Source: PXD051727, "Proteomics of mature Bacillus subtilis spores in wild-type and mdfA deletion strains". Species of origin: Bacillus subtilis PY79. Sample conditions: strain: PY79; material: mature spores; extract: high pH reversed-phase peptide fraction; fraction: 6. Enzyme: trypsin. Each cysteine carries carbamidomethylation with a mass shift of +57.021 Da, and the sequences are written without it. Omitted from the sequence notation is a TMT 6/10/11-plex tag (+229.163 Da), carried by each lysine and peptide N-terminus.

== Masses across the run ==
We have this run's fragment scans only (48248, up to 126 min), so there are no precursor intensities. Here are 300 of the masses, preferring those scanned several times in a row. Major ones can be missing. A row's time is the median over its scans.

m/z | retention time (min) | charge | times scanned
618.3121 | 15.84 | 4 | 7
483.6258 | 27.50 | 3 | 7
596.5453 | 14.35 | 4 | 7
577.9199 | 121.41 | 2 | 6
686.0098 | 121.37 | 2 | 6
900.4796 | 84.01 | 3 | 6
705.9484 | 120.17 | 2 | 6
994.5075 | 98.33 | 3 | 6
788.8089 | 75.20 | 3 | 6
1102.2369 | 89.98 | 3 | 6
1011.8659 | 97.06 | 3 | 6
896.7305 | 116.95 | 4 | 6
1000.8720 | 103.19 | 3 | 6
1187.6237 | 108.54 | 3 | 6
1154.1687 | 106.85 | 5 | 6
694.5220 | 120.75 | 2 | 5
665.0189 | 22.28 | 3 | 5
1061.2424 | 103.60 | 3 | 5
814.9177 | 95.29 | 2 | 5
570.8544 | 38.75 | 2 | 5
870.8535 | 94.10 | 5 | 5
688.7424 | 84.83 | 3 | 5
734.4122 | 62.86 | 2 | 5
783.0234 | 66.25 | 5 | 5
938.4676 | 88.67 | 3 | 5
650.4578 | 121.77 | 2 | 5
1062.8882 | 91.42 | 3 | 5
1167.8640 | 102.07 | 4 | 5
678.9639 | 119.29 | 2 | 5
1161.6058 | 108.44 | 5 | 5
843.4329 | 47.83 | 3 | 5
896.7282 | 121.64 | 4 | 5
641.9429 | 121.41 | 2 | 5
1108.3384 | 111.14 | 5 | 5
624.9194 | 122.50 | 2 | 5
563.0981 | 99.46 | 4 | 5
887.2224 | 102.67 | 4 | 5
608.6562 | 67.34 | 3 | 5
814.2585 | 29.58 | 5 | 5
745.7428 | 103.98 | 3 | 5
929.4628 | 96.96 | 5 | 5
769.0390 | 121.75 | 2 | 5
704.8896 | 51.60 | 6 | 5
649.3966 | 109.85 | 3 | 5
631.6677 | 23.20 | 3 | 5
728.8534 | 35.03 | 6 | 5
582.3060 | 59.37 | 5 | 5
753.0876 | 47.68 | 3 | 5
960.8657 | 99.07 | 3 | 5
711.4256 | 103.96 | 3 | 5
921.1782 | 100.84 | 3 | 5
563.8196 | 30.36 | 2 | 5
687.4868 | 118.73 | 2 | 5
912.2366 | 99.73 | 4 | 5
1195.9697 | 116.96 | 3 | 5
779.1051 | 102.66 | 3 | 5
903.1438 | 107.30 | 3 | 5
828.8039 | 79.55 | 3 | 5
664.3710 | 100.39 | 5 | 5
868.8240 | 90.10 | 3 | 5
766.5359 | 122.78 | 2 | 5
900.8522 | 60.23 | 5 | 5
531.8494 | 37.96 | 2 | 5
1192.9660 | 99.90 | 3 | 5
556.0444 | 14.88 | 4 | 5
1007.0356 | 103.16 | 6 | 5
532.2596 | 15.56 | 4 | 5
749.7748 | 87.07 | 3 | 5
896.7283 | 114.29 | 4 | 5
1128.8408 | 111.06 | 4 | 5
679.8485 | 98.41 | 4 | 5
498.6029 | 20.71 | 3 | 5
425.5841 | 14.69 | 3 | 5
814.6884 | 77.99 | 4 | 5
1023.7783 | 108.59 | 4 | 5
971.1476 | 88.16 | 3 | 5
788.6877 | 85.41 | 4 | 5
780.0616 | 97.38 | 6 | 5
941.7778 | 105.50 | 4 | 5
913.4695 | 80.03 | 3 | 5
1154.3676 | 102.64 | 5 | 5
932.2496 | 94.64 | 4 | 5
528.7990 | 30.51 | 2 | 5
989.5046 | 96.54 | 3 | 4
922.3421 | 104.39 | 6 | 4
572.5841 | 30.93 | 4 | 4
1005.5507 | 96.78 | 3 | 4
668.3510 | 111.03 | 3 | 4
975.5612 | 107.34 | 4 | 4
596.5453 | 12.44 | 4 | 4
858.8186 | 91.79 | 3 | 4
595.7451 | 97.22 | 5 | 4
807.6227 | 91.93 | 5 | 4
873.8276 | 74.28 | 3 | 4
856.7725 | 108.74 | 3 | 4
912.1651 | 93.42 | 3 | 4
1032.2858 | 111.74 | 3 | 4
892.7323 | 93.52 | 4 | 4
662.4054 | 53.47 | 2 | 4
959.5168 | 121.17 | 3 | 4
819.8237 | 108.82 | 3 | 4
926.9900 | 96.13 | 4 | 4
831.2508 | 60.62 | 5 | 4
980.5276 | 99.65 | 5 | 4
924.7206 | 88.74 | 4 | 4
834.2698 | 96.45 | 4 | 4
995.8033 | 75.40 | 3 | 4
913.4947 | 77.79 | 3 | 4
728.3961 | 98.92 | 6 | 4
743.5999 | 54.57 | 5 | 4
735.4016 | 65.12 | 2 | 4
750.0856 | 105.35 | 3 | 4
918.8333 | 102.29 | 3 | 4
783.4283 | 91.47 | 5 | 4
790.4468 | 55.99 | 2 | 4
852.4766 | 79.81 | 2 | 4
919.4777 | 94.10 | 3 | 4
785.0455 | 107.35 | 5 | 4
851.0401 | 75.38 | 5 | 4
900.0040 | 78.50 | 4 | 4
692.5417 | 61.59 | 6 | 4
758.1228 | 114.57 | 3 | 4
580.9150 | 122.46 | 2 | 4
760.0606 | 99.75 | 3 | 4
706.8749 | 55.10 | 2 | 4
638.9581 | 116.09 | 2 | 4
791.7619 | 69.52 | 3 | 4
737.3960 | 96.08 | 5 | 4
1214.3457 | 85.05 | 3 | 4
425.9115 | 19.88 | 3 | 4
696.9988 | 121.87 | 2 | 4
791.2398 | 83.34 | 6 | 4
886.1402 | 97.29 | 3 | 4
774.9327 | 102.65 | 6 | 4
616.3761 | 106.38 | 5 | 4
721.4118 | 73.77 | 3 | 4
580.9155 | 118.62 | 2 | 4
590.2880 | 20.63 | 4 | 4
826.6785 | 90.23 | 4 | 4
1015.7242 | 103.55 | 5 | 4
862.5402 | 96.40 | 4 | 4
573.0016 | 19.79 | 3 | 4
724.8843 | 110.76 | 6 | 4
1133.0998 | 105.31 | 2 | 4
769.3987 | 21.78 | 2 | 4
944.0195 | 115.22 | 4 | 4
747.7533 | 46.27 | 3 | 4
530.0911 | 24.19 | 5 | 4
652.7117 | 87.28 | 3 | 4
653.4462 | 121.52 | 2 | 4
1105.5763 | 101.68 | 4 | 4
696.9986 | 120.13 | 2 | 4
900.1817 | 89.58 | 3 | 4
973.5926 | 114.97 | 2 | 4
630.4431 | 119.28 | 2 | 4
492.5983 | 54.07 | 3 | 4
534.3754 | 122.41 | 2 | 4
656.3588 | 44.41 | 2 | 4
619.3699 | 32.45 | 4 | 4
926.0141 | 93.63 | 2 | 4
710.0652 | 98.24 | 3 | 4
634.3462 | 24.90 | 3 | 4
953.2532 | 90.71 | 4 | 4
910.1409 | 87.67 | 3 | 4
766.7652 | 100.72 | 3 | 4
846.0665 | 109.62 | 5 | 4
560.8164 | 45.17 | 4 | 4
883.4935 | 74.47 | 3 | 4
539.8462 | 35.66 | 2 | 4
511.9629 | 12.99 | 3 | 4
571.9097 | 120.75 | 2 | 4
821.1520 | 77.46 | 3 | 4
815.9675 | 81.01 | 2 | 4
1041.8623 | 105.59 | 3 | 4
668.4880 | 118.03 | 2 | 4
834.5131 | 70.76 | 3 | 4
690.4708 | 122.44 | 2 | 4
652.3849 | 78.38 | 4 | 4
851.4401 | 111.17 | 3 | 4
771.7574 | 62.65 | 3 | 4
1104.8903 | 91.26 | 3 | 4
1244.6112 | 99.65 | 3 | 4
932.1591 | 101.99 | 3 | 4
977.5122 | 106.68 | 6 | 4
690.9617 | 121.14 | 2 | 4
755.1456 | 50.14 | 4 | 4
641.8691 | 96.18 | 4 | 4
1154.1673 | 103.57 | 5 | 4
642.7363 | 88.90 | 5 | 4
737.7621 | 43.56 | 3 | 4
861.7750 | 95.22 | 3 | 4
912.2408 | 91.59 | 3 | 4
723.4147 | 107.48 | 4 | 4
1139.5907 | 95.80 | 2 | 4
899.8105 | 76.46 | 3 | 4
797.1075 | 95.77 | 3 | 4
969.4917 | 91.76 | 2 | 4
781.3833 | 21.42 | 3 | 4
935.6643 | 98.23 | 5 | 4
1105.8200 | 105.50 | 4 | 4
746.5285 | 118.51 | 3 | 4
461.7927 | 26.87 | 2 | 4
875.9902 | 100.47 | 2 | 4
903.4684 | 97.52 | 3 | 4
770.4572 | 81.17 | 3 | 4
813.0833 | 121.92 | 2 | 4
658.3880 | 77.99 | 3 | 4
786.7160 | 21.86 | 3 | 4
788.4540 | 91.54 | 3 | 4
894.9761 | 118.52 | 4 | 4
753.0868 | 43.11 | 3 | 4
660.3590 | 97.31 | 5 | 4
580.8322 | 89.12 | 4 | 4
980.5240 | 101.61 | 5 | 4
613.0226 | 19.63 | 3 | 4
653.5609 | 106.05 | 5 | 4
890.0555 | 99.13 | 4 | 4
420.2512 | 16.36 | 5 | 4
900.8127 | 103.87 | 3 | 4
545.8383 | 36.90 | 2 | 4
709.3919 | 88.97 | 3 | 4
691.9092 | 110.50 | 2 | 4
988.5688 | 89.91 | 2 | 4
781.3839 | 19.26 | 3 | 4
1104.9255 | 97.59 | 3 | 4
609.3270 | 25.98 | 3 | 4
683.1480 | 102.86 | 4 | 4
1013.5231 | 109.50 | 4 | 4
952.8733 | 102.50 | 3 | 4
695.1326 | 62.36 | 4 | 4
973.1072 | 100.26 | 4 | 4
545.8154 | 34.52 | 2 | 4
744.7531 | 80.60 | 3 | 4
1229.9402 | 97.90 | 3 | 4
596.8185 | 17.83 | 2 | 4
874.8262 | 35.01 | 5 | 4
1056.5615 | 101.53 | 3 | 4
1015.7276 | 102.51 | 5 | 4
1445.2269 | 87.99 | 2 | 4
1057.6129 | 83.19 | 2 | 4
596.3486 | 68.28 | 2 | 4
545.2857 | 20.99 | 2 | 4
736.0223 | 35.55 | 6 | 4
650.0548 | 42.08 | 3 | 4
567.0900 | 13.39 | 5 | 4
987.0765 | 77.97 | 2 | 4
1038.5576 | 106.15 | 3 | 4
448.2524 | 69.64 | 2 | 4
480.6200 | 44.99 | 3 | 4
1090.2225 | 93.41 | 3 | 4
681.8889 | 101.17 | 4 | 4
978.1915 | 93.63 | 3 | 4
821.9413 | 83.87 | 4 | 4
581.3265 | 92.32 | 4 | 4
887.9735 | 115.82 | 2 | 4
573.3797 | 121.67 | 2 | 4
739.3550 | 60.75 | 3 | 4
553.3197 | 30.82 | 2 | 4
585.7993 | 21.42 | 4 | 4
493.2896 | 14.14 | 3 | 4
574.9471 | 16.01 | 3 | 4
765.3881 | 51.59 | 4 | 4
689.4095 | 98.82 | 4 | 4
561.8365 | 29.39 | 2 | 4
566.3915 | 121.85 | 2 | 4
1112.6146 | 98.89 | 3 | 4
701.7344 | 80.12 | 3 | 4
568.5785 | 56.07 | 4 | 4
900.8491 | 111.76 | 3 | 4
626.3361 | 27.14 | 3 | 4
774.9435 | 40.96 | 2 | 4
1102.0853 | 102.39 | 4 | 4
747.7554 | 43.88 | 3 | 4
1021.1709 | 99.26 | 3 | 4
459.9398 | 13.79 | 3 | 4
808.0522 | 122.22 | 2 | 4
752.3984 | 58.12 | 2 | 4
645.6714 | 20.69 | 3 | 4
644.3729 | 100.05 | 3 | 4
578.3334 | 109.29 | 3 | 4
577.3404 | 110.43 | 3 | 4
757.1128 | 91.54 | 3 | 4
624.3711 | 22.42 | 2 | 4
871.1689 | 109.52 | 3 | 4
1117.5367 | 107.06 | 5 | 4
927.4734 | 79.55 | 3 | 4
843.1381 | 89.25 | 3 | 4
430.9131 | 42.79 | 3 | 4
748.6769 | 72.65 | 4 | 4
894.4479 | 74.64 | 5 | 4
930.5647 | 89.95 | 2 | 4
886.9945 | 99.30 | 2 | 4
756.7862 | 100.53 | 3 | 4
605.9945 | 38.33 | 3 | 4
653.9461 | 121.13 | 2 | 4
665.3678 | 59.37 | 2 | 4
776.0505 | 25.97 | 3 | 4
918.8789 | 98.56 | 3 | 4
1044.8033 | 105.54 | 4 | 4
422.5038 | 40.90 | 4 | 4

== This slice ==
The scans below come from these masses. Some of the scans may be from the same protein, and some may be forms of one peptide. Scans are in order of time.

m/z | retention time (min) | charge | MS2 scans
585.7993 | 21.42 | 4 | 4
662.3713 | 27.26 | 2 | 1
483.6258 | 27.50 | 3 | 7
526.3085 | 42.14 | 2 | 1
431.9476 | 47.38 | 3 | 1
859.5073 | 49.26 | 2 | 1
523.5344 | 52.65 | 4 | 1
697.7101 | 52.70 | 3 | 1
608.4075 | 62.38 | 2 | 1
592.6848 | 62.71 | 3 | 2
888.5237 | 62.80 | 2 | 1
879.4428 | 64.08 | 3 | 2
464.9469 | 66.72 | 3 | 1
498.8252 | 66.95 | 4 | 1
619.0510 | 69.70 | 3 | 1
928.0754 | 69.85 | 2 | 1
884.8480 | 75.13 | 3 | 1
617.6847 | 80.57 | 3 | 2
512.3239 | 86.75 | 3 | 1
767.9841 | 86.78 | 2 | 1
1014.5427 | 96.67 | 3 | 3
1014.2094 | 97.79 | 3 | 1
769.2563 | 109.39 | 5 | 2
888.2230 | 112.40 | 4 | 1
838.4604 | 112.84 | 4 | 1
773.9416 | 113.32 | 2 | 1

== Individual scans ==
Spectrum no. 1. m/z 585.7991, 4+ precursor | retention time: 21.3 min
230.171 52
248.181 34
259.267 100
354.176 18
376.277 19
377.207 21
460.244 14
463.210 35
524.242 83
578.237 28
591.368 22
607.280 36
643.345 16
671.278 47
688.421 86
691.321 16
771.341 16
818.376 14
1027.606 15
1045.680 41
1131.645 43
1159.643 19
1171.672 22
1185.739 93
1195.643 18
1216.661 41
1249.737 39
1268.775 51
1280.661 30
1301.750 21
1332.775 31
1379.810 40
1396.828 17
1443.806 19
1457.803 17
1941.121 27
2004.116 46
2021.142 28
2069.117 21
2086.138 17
Peak labels: nothing assigned
Best match: no confident match

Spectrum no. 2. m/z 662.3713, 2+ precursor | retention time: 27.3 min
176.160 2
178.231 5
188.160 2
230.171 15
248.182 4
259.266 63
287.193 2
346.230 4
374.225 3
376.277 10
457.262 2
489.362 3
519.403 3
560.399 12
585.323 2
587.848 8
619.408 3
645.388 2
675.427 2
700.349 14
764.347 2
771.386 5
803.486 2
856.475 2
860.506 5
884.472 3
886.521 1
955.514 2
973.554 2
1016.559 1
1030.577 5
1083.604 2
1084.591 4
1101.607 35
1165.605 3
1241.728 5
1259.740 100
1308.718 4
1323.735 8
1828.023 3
Peak labels: y1+ at 376.277; y2+ at 489.362; y3+ at 560.399; y4+ at 675.427; y5+ at 803.486; b1+ at 287.193; b2+ at 374.225; b5+ at 764.347; y6-CH4SO+ at 886.521; y7-CH4SO+ at 973.554; b3-CH4SO+ at 457.262; b4-CH4SO+ at 585.323; b5-CH4SO+ at 700.349; b6-CH4SO+ at 771.386; b7-CH4SO+ at 884.472; a2+ at 346.230; parent+ at 1323.735; intact tag at 230.171
Best match: GSM[Oxidation]QDALK (very likely)

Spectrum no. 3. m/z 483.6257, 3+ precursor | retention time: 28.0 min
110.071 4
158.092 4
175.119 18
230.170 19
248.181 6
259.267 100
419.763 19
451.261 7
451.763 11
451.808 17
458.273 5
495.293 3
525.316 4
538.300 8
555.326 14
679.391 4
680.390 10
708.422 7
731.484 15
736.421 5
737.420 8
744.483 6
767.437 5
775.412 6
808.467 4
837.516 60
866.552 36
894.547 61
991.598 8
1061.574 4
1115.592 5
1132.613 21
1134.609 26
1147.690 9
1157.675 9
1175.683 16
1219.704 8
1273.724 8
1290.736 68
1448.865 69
Peak labels: y1+ at 175.119; y4+ at 458.273; y5+ at 555.326; y7+ at 775.412; b3+ at 731.484; b4+ at 894.547; b5+ at 991.598; b7+ at 1175.683; y1-NH3+ at 158.092; y5-NH3+ at 538.300; b7-H2O+ at 1157.675; a4+ at 866.552; a7+ at 1147.690; parent+ at 1448.865; intact tag at 230.170
Best match: SKGYPPSVR (near certain)

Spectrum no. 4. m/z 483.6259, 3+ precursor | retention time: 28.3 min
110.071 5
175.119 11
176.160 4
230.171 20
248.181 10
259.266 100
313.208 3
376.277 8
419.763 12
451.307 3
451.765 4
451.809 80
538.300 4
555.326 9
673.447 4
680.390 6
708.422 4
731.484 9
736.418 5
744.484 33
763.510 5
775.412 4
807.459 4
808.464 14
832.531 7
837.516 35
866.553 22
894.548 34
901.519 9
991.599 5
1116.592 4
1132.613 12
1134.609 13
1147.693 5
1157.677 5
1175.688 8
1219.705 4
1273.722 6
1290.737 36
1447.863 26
The same precursor as scan 3 and at about the same time. The peaks in common include scan 3's b3+, b4+, b5+, b7+, y1+, y5+ and y7+.
Peak labels: y1+ at 175.119; y5+ at 555.326; y7+ at 775.412; b3+ at 731.484; b4+ at 894.548; b5+ at 991.599; b7+ at 1175.688; y5-NH3+ at 538.300; b7-H2O+ at 1157.677; a4+ at 866.553; a7+ at 1147.693; intact tag at 230.171
Best match: SKGYPPSVR (very likely)

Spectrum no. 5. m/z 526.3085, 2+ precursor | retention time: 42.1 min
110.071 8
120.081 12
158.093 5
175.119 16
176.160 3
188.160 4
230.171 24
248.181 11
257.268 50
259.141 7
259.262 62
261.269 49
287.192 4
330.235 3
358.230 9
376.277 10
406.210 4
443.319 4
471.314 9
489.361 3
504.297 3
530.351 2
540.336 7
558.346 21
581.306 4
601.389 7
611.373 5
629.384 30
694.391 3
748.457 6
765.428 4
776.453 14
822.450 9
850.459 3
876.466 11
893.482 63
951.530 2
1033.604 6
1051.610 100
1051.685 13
Peak labels: y1+ at 175.119; y5+ at 581.306; y6+ at 694.391; y7+ at 765.428; b1+ at 287.192; b2+ at 358.230; b3+ at 471.314; b4+ at 558.346; b5+ at 629.384; b6+ at 776.453; y1-NH3+ at 158.093; y2-NH3+ at 259.141; y3-NH3+ at 406.210; b4-H2O+ at 540.336; b5-H2O+ at 611.373; a2+ at 330.235; a3+ at 443.319; a4+ at 530.351; a5+ at 601.389; a6+ at 748.457; parent+ at 1051.610; imm(F) at 120.081; intact tag at 230.171
Best match: GAISAFTR (near certain)

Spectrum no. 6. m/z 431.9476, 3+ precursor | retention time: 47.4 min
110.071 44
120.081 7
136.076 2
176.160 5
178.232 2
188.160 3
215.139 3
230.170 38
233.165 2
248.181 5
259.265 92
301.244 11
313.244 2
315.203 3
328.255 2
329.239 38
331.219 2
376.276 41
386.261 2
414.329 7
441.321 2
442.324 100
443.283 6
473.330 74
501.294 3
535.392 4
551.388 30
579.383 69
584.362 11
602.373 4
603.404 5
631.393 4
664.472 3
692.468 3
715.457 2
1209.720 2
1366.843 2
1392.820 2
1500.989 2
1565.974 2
Peak labels: y1+ at 376.276; y2+ at 473.330; y3+ at 602.373; y4+ at 715.457; b1+ at 329.239; b2+ at 442.324; b3+ at 579.383; b4+ at 692.468; y3-H2O+ at 584.362; a1+ at 301.244; a2+ at 414.329; a3+ at 551.388; a4+ at 664.472; imm(H) at 110.071; intact tag at 230.170
Best match: VLHLEPK (near certain)

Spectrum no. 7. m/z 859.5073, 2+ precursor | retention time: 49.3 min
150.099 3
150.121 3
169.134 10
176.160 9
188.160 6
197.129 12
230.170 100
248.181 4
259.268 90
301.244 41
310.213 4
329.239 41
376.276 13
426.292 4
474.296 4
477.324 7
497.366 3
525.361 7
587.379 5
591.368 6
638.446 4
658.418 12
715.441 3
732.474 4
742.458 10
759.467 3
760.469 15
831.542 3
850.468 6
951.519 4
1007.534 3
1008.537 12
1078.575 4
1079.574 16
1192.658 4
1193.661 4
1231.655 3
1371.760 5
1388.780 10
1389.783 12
Peak labels: nothing assigned
Best match: no reliable match
Several fragments fit a peptide of similar m/z: VPVIAGTGSNNTK [z=2] - y1+ at 376.276; b2+ at 426.292; y2+ at 477.324; b3+ at 525.361; y3+ at 591.368; b4+ at 638.446; y8+ at 1007.534; y9+ at 1078.575

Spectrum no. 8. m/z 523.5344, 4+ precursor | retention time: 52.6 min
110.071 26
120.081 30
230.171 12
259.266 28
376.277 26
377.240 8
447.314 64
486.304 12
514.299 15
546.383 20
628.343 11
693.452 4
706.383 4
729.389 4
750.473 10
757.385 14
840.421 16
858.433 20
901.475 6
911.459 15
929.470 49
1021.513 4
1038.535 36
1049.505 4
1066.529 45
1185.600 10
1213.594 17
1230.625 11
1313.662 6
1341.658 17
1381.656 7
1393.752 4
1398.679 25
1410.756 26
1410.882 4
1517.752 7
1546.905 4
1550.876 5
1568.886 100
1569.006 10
Peak labels: y1+ at 376.277; y2+ at 447.314; y3+ at 546.383; y4+ at 693.452; y5+ at 750.473; b1+ at 377.240; b2+ at 514.299; b3+ at 628.343; b4+ at 757.385; b5+ at 858.433; b6+ at 929.470; b7+ at 1066.529; b8+ at 1213.594; b9+ at 1341.658; b10+ at 1398.679; b5-H2O+ at 840.421; b6-H2O+ at 911.459; b7-NH3+ at 1049.505; b10-NH3+ at 1381.656; a2+ at 486.304; a4+ at 729.389; a6+ at 901.475; a7+ at 1038.535; a8+ at 1185.600; a9+ at 1313.662; imm(H) at 110.071; imm(F) at 120.081; intact tag at 230.171
Best match: FHNETAHFQGFVAK (near certain)

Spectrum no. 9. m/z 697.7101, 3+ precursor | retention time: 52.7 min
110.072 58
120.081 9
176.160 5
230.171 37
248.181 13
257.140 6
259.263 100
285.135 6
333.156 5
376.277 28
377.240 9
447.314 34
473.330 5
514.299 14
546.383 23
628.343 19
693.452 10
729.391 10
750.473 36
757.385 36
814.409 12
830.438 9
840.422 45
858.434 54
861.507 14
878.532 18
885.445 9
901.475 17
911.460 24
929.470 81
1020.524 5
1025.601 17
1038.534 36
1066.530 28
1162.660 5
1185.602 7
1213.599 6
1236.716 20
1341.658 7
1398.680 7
The same neutral mass as scan 8, in a different charge state and at about the same time. Recurring here: that scan's b8+, b9+, b10+, y1+, y2+, y3+, y4+ and y5+.
Peak labels: y1+ at 376.277; y2+ at 447.314; y3+ at 546.383; y4+ at 693.452; y5+ at 750.473; y6+ at 878.532; y7+ at 1025.601; y8+ at 1162.660; b1+ at 377.240; b2+ at 514.299; b3+ at 628.343; b4+ at 757.385; b5+ at 858.434; b6+ at 929.470; b7+ at 1066.530; b8+ at 1213.599; b9+ at 1341.658; b10+ at 1398.680; y6-NH3+ at 861.507; b5-H2O+ at 840.422; b6-H2O+ at 911.460; a4+ at 729.391; a5+ at 830.438; a6+ at 901.475; a7+ at 1038.534; a8+ at 1185.602; int. HF-CO at 257.140; int. HF at 285.135; int. FQG at 333.156; imm(H) at 110.072; imm(F) at 120.081; intact tag at 230.171
Best match: FHNETAHFQGFVAK (near certain)

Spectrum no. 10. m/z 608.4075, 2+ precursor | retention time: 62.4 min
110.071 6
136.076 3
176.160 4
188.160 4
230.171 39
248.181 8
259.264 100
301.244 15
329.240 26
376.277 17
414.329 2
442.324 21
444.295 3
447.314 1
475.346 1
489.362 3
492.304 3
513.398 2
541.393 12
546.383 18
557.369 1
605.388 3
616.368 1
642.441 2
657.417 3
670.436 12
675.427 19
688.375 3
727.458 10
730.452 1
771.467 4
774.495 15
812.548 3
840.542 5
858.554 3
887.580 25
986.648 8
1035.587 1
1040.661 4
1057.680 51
Peak labels: y1+ at 376.277; y2+ at 489.362; y3+ at 546.383; y4+ at 675.427; y5+ at 774.495; y6+ at 887.580; y6++ at 444.295; b1+ at 329.240; b2+ at 442.324; b3+ at 541.393; b4+ at 670.436; b5+ at 727.458; b6+ at 840.542; y4-H2O+ at 657.417; a1+ at 301.244; a2+ at 414.329; a3+ at 513.398; a4+ at 642.441; a6+ at 812.548; intact tag at 230.171
Best match: VLVEGLK (near certain)

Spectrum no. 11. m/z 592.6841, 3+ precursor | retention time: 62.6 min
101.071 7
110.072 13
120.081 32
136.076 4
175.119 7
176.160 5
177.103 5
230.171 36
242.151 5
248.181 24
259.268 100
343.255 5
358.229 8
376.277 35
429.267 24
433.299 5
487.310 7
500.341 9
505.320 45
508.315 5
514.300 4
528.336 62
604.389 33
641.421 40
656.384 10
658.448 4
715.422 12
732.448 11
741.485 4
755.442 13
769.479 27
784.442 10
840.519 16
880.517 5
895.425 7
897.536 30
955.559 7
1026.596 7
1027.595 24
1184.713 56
Peak labels: y1+ at 376.277; y2+ at 505.320; y3+ at 604.389; y4+ at 732.448; b1+ at 358.229; b2+ at 429.267; b3+ at 528.336; b4+ at 641.421; b5+ at 769.479; b6+ at 840.519; b7+ at 897.536; y2-H2O+ at 487.310; y4-NH3+ at 715.422; b7-NH3+ at 880.517; b8-H2O+ at 1026.596; a3+ at 500.341; a5+ at 741.485; int. LQ at 242.151; imm(Q) at 101.071; imm(F) at 120.081; intact tag at 230.171
Best match: QAVLQAGFQVEK (near certain)

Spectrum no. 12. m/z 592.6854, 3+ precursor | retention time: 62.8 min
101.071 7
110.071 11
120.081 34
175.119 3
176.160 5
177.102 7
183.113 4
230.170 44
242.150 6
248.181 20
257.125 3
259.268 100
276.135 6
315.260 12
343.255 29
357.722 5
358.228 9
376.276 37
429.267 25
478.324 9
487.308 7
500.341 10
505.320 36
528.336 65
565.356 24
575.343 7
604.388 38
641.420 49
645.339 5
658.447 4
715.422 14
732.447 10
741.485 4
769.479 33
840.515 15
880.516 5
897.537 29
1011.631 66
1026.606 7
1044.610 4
Same precursor as scan 11 and at about the same time. The peaks in common include that scan's b4+, b5+, b6+, b7+, y1+, y2+, y3+ and y4+.
Peak labels: y1+ at 376.276; y2+ at 505.320; y3+ at 604.388; y4+ at 732.447; b1+ at 358.228; b2+ at 429.267; b3+ at 528.336; b4+ at 641.420; b5+ at 769.479; b6+ at 840.515; b7+ at 897.537; b8+ at 1044.610; y2-H2O+ at 487.308; y4-NH3+ at 715.422; y4-H2O++ at 357.722; b7-NH3+ at 880.516; a3+ at 500.341; a5+ at 741.485; int. LQ at 242.150; int. QAG at 257.125; int. FQ at 276.135; imm(Q) at 101.071; imm(F) at 120.081; intact tag at 230.170
Best match: QAVLQAGFQVEK (near certain)

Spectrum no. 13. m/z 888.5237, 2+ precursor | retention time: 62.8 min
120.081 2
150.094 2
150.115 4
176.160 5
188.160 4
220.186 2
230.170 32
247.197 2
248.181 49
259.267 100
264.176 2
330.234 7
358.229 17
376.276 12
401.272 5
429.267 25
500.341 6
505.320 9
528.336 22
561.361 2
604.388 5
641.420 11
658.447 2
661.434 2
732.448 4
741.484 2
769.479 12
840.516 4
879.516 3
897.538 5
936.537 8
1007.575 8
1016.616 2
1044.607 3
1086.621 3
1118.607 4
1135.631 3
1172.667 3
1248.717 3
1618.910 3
The same neutral mass as scan 12, in a different charge state and at about the same time. Shared peaks include that scan's b5+, b6+, b7+, b8+, y1+, y2+, y3+ and y4+.
Peak labels: y1+ at 376.276; y2+ at 505.320; y3+ at 604.388; y4+ at 732.448; y5+ at 879.516; y6+ at 936.537; y7+ at 1007.575; y8+ at 1135.631; y9+ at 1248.717; b1+ at 358.229; b2+ at 429.267; b3+ at 528.336; b4+ at 641.420; b5+ at 769.479; b6+ at 840.516; b7+ at 897.538; b8+ at 1044.607; b9+ at 1172.667; y8-NH3+ at 1118.607; a1+ at 330.234; a2+ at 401.272; a3+ at 500.341; a5+ at 741.484; a8+ at 1016.616; imm(F) at 120.081; intact tag at 230.170
Best match: QAVLQAGFQVEK (near certain)

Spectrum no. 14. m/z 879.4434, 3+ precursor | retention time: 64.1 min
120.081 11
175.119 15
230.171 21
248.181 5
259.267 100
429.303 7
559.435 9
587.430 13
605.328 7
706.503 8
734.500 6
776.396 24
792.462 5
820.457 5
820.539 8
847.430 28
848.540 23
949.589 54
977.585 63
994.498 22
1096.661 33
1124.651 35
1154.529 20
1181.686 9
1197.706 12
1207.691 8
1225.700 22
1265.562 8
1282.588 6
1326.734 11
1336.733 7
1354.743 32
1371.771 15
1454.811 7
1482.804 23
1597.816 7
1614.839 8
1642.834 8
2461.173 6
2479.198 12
Peak labels: y1+ at 175.119; y5+ at 605.328; y7+ at 776.396; y8+ at 847.430; y9+ at 994.498; y10+ at 1154.529; y11+ at 1282.588; b1+ at 587.430; b2+ at 734.500; b3+ at 848.540; b4+ at 977.585; b5+ at 1124.651; b6+ at 1225.700; b7+ at 1354.743; b8+ at 1482.804; b9+ at 1642.834; y11-NH3+ at 1265.562; b6-H2O+ at 1207.691; b7-H2O+ at 1336.733; a1+ at 559.435; a2+ at 706.503; a3+ at 820.539; a4+ at 949.589; a5+ at 1096.661; a6+ at 1197.706; a8+ at 1454.811; a9+ at 1614.839; imm(F) at 120.081; intact tag at 230.171
Best match: KFNEFTEQCFAGNSLTER (near certain)

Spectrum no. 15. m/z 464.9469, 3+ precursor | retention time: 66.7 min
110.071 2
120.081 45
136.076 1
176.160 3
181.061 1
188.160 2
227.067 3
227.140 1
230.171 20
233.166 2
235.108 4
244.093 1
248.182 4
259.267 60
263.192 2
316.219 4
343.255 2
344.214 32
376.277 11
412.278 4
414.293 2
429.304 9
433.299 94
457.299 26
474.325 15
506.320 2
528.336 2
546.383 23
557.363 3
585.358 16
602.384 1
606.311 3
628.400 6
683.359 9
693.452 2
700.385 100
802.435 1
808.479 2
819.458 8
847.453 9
Peak labels: y1+ at 376.277; y2+ at 433.299; y3+ at 546.383; y4+ at 693.452; y5+ at 808.479; b1+ at 344.214; b2+ at 457.299; b3+ at 585.358; b4+ at 700.385; b5+ at 847.453; b4-NH3+ at 683.359; a1+ at 316.219; a2+ at 429.304; a3+ at 557.363; a5+ at 819.458; int. QD at 244.093; imm(F) at 120.081; intact tag at 230.171
Best match: NLQDFIGK (near certain)

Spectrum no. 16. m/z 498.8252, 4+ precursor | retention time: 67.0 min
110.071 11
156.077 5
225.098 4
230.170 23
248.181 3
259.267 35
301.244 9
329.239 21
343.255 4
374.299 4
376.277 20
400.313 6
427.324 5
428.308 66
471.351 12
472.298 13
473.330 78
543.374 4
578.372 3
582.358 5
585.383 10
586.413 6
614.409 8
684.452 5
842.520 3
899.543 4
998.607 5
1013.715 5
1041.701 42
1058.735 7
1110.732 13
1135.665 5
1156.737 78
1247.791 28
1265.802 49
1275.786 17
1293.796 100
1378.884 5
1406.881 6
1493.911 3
Peak labels: y1+ at 376.277; y2+ at 473.330; y3+ at 586.413; b1+ at 343.255; b2+ at 472.298; b3+ at 585.383; b4+ at 684.452; b5+ at 1041.701; b6+ at 1156.737; b7+ at 1293.796; b8+ at 1406.881; b7-H2O+ at 1275.786; a5+ at 1013.715; a7+ at 1265.802; a8+ at 1378.884; imm(H) at 110.071; intact tag at 230.170
Best match: LEIVKDHLLPK (near certain)

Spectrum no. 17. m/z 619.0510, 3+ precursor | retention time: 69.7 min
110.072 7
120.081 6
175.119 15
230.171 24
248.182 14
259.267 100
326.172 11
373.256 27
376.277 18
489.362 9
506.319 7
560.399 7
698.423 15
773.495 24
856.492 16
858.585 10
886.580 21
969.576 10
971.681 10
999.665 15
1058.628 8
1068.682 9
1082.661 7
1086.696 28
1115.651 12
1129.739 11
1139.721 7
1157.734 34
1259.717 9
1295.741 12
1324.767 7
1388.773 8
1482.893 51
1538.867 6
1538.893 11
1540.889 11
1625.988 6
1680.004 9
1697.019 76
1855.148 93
Peak labels: y1+ at 175.119; y3+ at 373.256; y6+ at 698.423; y8+ at 856.492; y9+ at 969.576; y10+ at 1082.661; b3+ at 773.495; b4+ at 886.580; b5+ at 999.665; b6+ at 1086.696; b7+ at 1157.734; b10+ at 1482.893; b6-H2O+ at 1068.682; b7-H2O+ at 1139.721; a4+ at 858.585; a7+ at 1129.739; parent+ at 1855.148; int. PLD at 326.172; intact tag at 230.171
Best match: GKELLSAPLDVVR (near certain)

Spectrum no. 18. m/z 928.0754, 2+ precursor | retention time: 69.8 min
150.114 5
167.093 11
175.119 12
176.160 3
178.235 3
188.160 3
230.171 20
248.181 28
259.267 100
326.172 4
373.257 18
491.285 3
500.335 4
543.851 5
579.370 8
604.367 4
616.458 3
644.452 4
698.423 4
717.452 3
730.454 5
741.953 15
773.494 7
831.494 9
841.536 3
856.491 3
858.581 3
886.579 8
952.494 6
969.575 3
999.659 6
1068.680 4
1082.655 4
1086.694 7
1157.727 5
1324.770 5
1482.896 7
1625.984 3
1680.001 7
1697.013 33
The same neutral mass as scan 17, at another charge and at about the same time. Shared peaks include that scan's b7+, b10+, y1+, y3+, y6+, y8+, y9+ and y10+.
Peak labels: y1+ at 175.119; y3+ at 373.257; y6+ at 698.423; y8+ at 856.491; y9+ at 969.575; y10+ at 1082.655; b2+ at 644.452; b3+ at 773.494; b4+ at 886.579; b5+ at 999.659; b6+ at 1086.694; b6++ at 543.851; b7+ at 1157.727; b7++ at 579.370; b10+ at 1482.896; b10++ at 741.953; b6-H2O+ at 1068.680; a2+ at 616.458; a4+ at 858.581; int. PLD at 326.172; intact tag at 230.171
Best match: GKELLSAPLDVVR (near certain)

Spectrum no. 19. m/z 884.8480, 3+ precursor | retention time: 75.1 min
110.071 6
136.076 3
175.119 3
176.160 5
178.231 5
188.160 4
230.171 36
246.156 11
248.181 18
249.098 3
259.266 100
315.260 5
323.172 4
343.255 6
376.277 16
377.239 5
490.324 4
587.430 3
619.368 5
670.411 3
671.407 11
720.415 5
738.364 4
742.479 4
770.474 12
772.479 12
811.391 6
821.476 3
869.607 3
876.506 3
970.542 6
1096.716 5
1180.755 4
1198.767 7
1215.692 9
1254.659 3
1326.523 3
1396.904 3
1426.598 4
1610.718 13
Peak labels: nothing assigned
Best match: none found

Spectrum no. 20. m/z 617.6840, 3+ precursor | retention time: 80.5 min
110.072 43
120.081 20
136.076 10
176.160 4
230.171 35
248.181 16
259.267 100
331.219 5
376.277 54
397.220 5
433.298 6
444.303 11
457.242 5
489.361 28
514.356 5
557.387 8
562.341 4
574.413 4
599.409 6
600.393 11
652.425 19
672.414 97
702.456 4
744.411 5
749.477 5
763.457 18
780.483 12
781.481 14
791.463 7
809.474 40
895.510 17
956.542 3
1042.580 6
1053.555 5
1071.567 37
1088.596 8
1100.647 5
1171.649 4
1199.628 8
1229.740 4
Peak labels: y1+ at 376.277; y2+ at 489.361; y3+ at 652.425; y4+ at 780.483; y5+ at 895.510; y6+ at 1042.580; b1+ at 331.219; b2+ at 444.303; b3+ at 557.387; b4+ at 672.414; b5+ at 809.474; b6+ at 956.542; b7+ at 1071.567; b8+ at 1199.628; y4-NH3+ at 763.457; b5-H2O+ at 791.463; b7-H2O+ at 1053.555; a5+ at 781.481; imm(H) at 110.072; imm(F) at 120.081; imm(Y) at 136.076; intact tag at 230.171
Best match: TLLDHFDQYIK (near certain)

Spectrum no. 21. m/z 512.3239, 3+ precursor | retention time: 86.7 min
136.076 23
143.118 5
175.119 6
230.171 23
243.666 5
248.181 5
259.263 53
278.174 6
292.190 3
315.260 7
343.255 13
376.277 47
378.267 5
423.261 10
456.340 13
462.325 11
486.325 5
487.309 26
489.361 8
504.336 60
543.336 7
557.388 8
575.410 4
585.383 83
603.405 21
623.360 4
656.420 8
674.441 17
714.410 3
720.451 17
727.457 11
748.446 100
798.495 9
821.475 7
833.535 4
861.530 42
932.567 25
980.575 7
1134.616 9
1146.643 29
Peak labels: y1+ at 376.277; y2+ at 504.336; y3+ at 603.405; y4+ at 674.441; b1+ at 343.255; b2+ at 456.340; b3+ at 585.383; b4+ at 748.446; b5+ at 861.530; b6+ at 932.567; y2-H2O+ at 486.325; y2-NH3+ at 487.309; a1+ at 315.260; a3+ at 557.388; a4+ at 720.451; a5+ at 833.535; imm(Y) at 136.076; intact tag at 230.171
Best match: ILEYLAVQK (near certain)

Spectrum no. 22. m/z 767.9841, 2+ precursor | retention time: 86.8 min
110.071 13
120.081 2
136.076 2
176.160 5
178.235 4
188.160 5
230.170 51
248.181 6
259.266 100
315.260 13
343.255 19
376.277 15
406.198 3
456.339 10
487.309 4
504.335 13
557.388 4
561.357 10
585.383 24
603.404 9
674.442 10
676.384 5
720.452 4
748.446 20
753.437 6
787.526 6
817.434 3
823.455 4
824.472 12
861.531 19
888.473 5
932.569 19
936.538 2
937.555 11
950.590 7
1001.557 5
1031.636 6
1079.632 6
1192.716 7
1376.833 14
The same neutral mass as scan 21, at another charge and at about the same time. The peaks in common include that scan's b3+, b4+, b5+, b6+, y1+, y2+, y3+ and y4+.
Peak labels: y1+ at 376.277; y2+ at 504.335; y3+ at 603.404; y4+ at 674.442; y5+ at 787.526; y6+ at 950.590; y7+ at 1079.632; y8+ at 1192.716; b1+ at 343.255; b2+ at 456.339; b3+ at 585.383; b4+ at 748.446; b5+ at 861.531; b6+ at 932.569; b7+ at 1031.636; y2-NH3+ at 487.309; a1+ at 315.260; a3+ at 557.388; a4+ at 720.452; int. LEY at 406.198; imm(Y) at 136.076; intact tag at 230.170
Best match: ILEYLAVQK (near certain)

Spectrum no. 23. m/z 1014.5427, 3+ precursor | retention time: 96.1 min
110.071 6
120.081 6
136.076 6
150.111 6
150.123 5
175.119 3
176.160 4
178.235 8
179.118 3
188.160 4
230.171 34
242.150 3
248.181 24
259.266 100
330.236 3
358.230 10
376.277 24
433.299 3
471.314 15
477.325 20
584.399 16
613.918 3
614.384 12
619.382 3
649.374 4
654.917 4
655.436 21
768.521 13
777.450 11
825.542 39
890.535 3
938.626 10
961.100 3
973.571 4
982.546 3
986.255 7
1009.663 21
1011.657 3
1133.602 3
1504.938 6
Peak labels: y1+ at 376.277; y2+ at 477.325; y3+ at 614.384; y4+ at 777.450; y5+ at 890.535; b1+ at 358.230; b2+ at 471.314; b3+ at 584.399; b4+ at 655.436; b5+ at 768.521; b6+ at 825.542; b7+ at 938.626; b8+ at 1009.663; y6-CH4SO+ at 973.571; y7-CH4SO+ at 1133.602; a1+ at 330.236; int. ALG at 242.150; imm(H) at 110.071; imm(Y) at 136.076; intact tag at 230.171
Best match: QLIALGIAINAQDEYCM[Oxidation]IYHTK via the M+2 peak (very likely) / QLIALGIAIN[Deamidated]AQDEYCM[Oxidation]IYHTK via the M+1 peak (long shot)
The 1 Da shift has two readings: isotope or deamidation.

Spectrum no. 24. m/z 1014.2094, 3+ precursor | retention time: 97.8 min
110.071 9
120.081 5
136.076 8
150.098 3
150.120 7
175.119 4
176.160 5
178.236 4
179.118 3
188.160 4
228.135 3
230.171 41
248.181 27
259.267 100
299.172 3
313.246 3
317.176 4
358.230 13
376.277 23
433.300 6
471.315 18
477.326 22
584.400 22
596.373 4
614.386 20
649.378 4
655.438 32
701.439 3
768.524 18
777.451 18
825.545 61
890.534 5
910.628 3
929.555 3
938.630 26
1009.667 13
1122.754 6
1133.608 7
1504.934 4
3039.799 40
Peak labels: y1+ at 376.277; y2+ at 477.326; y3+ at 614.386; y4+ at 777.451; y5+ at 890.534; b1+ at 358.230; b2+ at 471.315; b3+ at 584.400; b4+ at 655.438; b5+ at 768.524; b6+ at 825.545; b7+ at 938.630; b8+ at 1009.667; b9+ at 1122.754; y3-H2O+ at 596.373; y7-CH4SO+ at 1133.608; a7+ at 910.628; int. IN at 228.135; int. AIN at 299.172; imm(H) at 110.071; imm(Y) at 136.076; intact tag at 230.171
Best match: QLIALGIAINAQDEYCM[Oxidation]IYHTK via the M+1 peak (near certain)

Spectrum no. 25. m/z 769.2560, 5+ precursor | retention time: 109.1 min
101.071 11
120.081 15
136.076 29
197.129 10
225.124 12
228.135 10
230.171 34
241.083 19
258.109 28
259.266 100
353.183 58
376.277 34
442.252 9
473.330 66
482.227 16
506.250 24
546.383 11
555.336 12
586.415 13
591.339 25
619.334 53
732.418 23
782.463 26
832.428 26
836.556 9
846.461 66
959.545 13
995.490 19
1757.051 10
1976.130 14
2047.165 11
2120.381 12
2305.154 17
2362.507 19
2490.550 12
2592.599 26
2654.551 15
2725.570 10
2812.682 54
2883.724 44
Relative to scan 16, this peptide measures about 1849.97 Da heavier. The peaks in common include scan 16's y1+, y2+ and y3+.
Peak labels: y1+ at 376.277; y2+ at 473.330; y3+ at 586.415; y5+ at 836.556; y12+ at 2120.381; y14+ at 2362.507; y16+ at 2592.599; y18+ at 2812.682; y19+ at 2883.724; b2+ at 506.250; b3+ at 619.334; b4+ at 732.418; b5+ at 846.461; b6+ at 959.545; b2-CH4SO+ at 442.252; b3-CH4SO+ at 555.336; b5-CH4SO+ at 782.463; a3+ at 591.339; int. IN at 228.135; imm(Y) at 136.076; intact tag at 230.171
Best match: M[Oxidation]EIINIAGYTEIEKLEIVKDHLLPK (near certain)

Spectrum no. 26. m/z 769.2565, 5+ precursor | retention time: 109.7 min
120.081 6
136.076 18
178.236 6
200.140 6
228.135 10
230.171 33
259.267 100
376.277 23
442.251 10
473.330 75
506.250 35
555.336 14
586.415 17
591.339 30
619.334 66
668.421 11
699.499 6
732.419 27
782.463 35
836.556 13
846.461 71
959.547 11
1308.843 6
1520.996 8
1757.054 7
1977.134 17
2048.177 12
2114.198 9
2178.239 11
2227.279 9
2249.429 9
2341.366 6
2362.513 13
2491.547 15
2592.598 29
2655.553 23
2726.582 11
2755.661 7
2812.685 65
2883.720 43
The same precursor as scan 25. Recurring here: that scan's y1+, y2+, y3+, y5+, y14+, y16+, y18+ and y19+.
Peak labels: y1+ at 376.277; y2+ at 473.330; y3+ at 586.415; y4+ at 699.499; y5+ at 836.556; y7+ at 1308.843; y9+ at 1520.996; y13+ at 2249.429; y14+ at 2362.513; y15+ at 2491.547; y16+ at 2592.598; y17+ at 2755.661; y18+ at 2812.685; y19+ at 2883.720; b2+ at 506.250; b3+ at 619.334; b4+ at 732.419; b5+ at 846.461; b6+ at 959.547; b2-CH4SO+ at 442.251; b3-CH4SO+ at 555.336; b4-CH4SO+ at 668.421; b5-CH4SO+ at 782.463; a3+ at 591.339; int. IN-CO at 200.140; int. IN at 228.135; imm(Y) at 136.076; intact tag at 230.171
Best match: M[Oxidation]EIINIAGYTEIEKLEIVKDHLLPK (near certain)

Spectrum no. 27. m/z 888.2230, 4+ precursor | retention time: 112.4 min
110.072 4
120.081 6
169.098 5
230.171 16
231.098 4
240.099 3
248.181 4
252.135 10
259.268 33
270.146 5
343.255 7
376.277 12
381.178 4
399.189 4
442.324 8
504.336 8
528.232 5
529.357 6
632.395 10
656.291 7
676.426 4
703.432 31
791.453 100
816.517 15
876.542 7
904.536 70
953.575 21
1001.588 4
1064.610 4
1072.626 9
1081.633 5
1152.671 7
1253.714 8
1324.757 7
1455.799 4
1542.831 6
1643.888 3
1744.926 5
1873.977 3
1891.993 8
Peak labels: y1+ at 376.277; y2+ at 504.336; y3+ at 632.395; y4+ at 703.432; y5+ at 816.517; y6+ at 953.575; y7+ at 1081.633; y8+ at 1152.671; y9+ at 1253.714; y10+ at 1324.757; y11+ at 1455.799; y12+ at 1542.831; y13+ at 1643.888; y14+ at 1744.926; y15+ at 1891.993; b1+ at 343.255; b2+ at 442.324; b3+ at 529.357; b4+ at 676.426; b5+ at 791.453; b6+ at 904.536; b7+ at 1001.588; b8+ at 1072.626; y7-NH3+ at 1064.610; y15-H2O+ at 1873.977; a6+ at 876.542; int. PA at 169.098; int. TE at 231.098; int. PAT-H2O at 252.135; int. PAT at 270.146; int. PATE at 399.189; int. PATEE at 528.232; int. PATEEQ at 656.291; imm(H) at 110.072; imm(F) at 120.081; intact tag at 230.171
Best match: LVSFDIPATEEQVFTTSMATAQHIAQQK (near certain)

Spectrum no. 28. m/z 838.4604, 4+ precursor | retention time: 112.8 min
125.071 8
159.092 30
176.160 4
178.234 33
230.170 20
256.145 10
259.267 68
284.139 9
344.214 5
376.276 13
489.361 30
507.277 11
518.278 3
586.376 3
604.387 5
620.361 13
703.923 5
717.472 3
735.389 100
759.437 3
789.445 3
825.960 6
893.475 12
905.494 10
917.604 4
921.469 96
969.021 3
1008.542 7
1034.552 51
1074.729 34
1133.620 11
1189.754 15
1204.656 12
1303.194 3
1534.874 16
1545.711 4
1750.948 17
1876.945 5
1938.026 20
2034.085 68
Peak labels: y1+ at 376.276; y2+ at 489.361; y3+ at 604.387; y4+ at 717.472; y5+ at 1074.729; y6+ at 1189.754; y9+ at 1534.874; y11+ at 1750.948; y12++ at 969.021; y13+ at 2034.085; b1+ at 344.214; b2+ at 507.277; b3+ at 620.361; b4+ at 735.389; b5+ at 921.469; b6+ at 1034.552; b7+ at 1133.620; b8+ at 1204.656; y3-H2O+ at 586.376; y13-H2O++ at 1008.542; a5+ at 893.475; int. PW-CO at 256.145; int. PW at 284.139; imm(W) at 159.092; intact tag at 230.170
Best match: NYIDWLVALPWTDETDDKLDLK (near certain)

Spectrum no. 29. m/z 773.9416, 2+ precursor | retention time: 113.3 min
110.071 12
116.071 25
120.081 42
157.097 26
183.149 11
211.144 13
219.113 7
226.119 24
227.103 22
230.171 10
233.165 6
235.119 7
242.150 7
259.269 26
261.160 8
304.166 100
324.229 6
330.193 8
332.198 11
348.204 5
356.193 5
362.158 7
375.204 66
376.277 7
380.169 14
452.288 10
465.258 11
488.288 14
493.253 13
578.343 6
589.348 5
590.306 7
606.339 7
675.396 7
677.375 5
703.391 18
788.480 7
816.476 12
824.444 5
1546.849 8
Peak labels: y5+ at 590.306; y6+ at 703.391; y10-H2O++ at 606.339; b10-H2O++ at 677.375; intact tag at 230.171
Best match: SLERQLAAICR via the M+1 peak (toss-up)

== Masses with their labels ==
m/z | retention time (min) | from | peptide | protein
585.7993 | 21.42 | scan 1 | not assigned | -
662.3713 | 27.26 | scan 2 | GSM[Oxidation]QDALK | yurZ
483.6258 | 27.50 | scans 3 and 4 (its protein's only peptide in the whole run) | SKGYPPSVR | lexA (rests on one peptide)
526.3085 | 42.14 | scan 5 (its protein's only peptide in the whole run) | GAISAFTR | yjdA (rests on one peptide)
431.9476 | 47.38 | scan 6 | VLHLEPK | ytlP
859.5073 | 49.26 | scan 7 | not assigned | -
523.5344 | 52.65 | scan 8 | FHNETAHFQGFVAK | ycnE
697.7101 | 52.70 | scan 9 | FHNETAHFQGFVAK | ycnE
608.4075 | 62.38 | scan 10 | VLVEGLK | lon1
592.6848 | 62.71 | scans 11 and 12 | QAVLQAGFQVEK | ytlP
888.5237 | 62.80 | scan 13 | QAVLQAGFQVEK | ytlP
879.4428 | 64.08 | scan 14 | KFNEFTEQCFAGNSLTER | yurZ
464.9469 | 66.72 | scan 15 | NLQDFIGK | lon1
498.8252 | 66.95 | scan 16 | LEIVKDHLLPK | lon1
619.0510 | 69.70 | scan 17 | GKELLSAPLDVVR | ycnE
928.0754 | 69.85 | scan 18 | GKELLSAPLDVVR | ycnE
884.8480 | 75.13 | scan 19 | not assigned | -
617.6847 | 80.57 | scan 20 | TLLDHFDQYIK | lon1
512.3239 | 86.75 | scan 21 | ILEYLAVQK | lon1
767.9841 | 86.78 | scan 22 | ILEYLAVQK | lon1
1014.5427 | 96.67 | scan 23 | QLIALGIAINAQDEYCM[Oxidation]IYHTK via the M+2 peak | yurZ
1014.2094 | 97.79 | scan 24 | QLIALGIAINAQDEYCM[Oxidation]IYHTK via the M+1 peak | yurZ
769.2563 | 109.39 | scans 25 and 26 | M[Oxidation]EIINIAGYTEIEKLEIVKDHLLPK | lon1
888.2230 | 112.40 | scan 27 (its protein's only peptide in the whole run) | LVSFDIPATEEQVFTTSMATAQHIAQQK | yutF (rests on one peptide)
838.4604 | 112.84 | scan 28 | NYIDWLVALPWTDETDDKLDLK | lon1
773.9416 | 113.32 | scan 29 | SLERQLAAICR via the M+1 peak (uncertain) | lon1, if the peptide is right

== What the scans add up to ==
- Scans 2, 14, 23 and 24: 3 peptides of Uncharacterized protein YurZ (yurZ, O32166). These scans cover residues 11-18, 37-54 and 57-78 of its 125 residues.
- Scans 6, 11, 12 and 13: 2 peptides of RNA 2',3'-cyclic phosphodiesterase (ytlP, O34570). These scans cover residues 93-99 and 113-124 of its 183 residues.
- Scans 8, 9, 17 and 18: 2 peptides of Putative monooxygenase YcnE (ycnE, P94425). These scans cover residues 64-90 of its 95 residues.
- Scans 10, 15, 16, 20, 21, 22, 25, 26 and 28: 7 peptides of Lon protease 1 (lon1, P37945). These scans cover residues 88-94, 131-141, 291-312, 332-340, 484-508 and 572-579 of its 774 residues. Scan 29 may belong here too.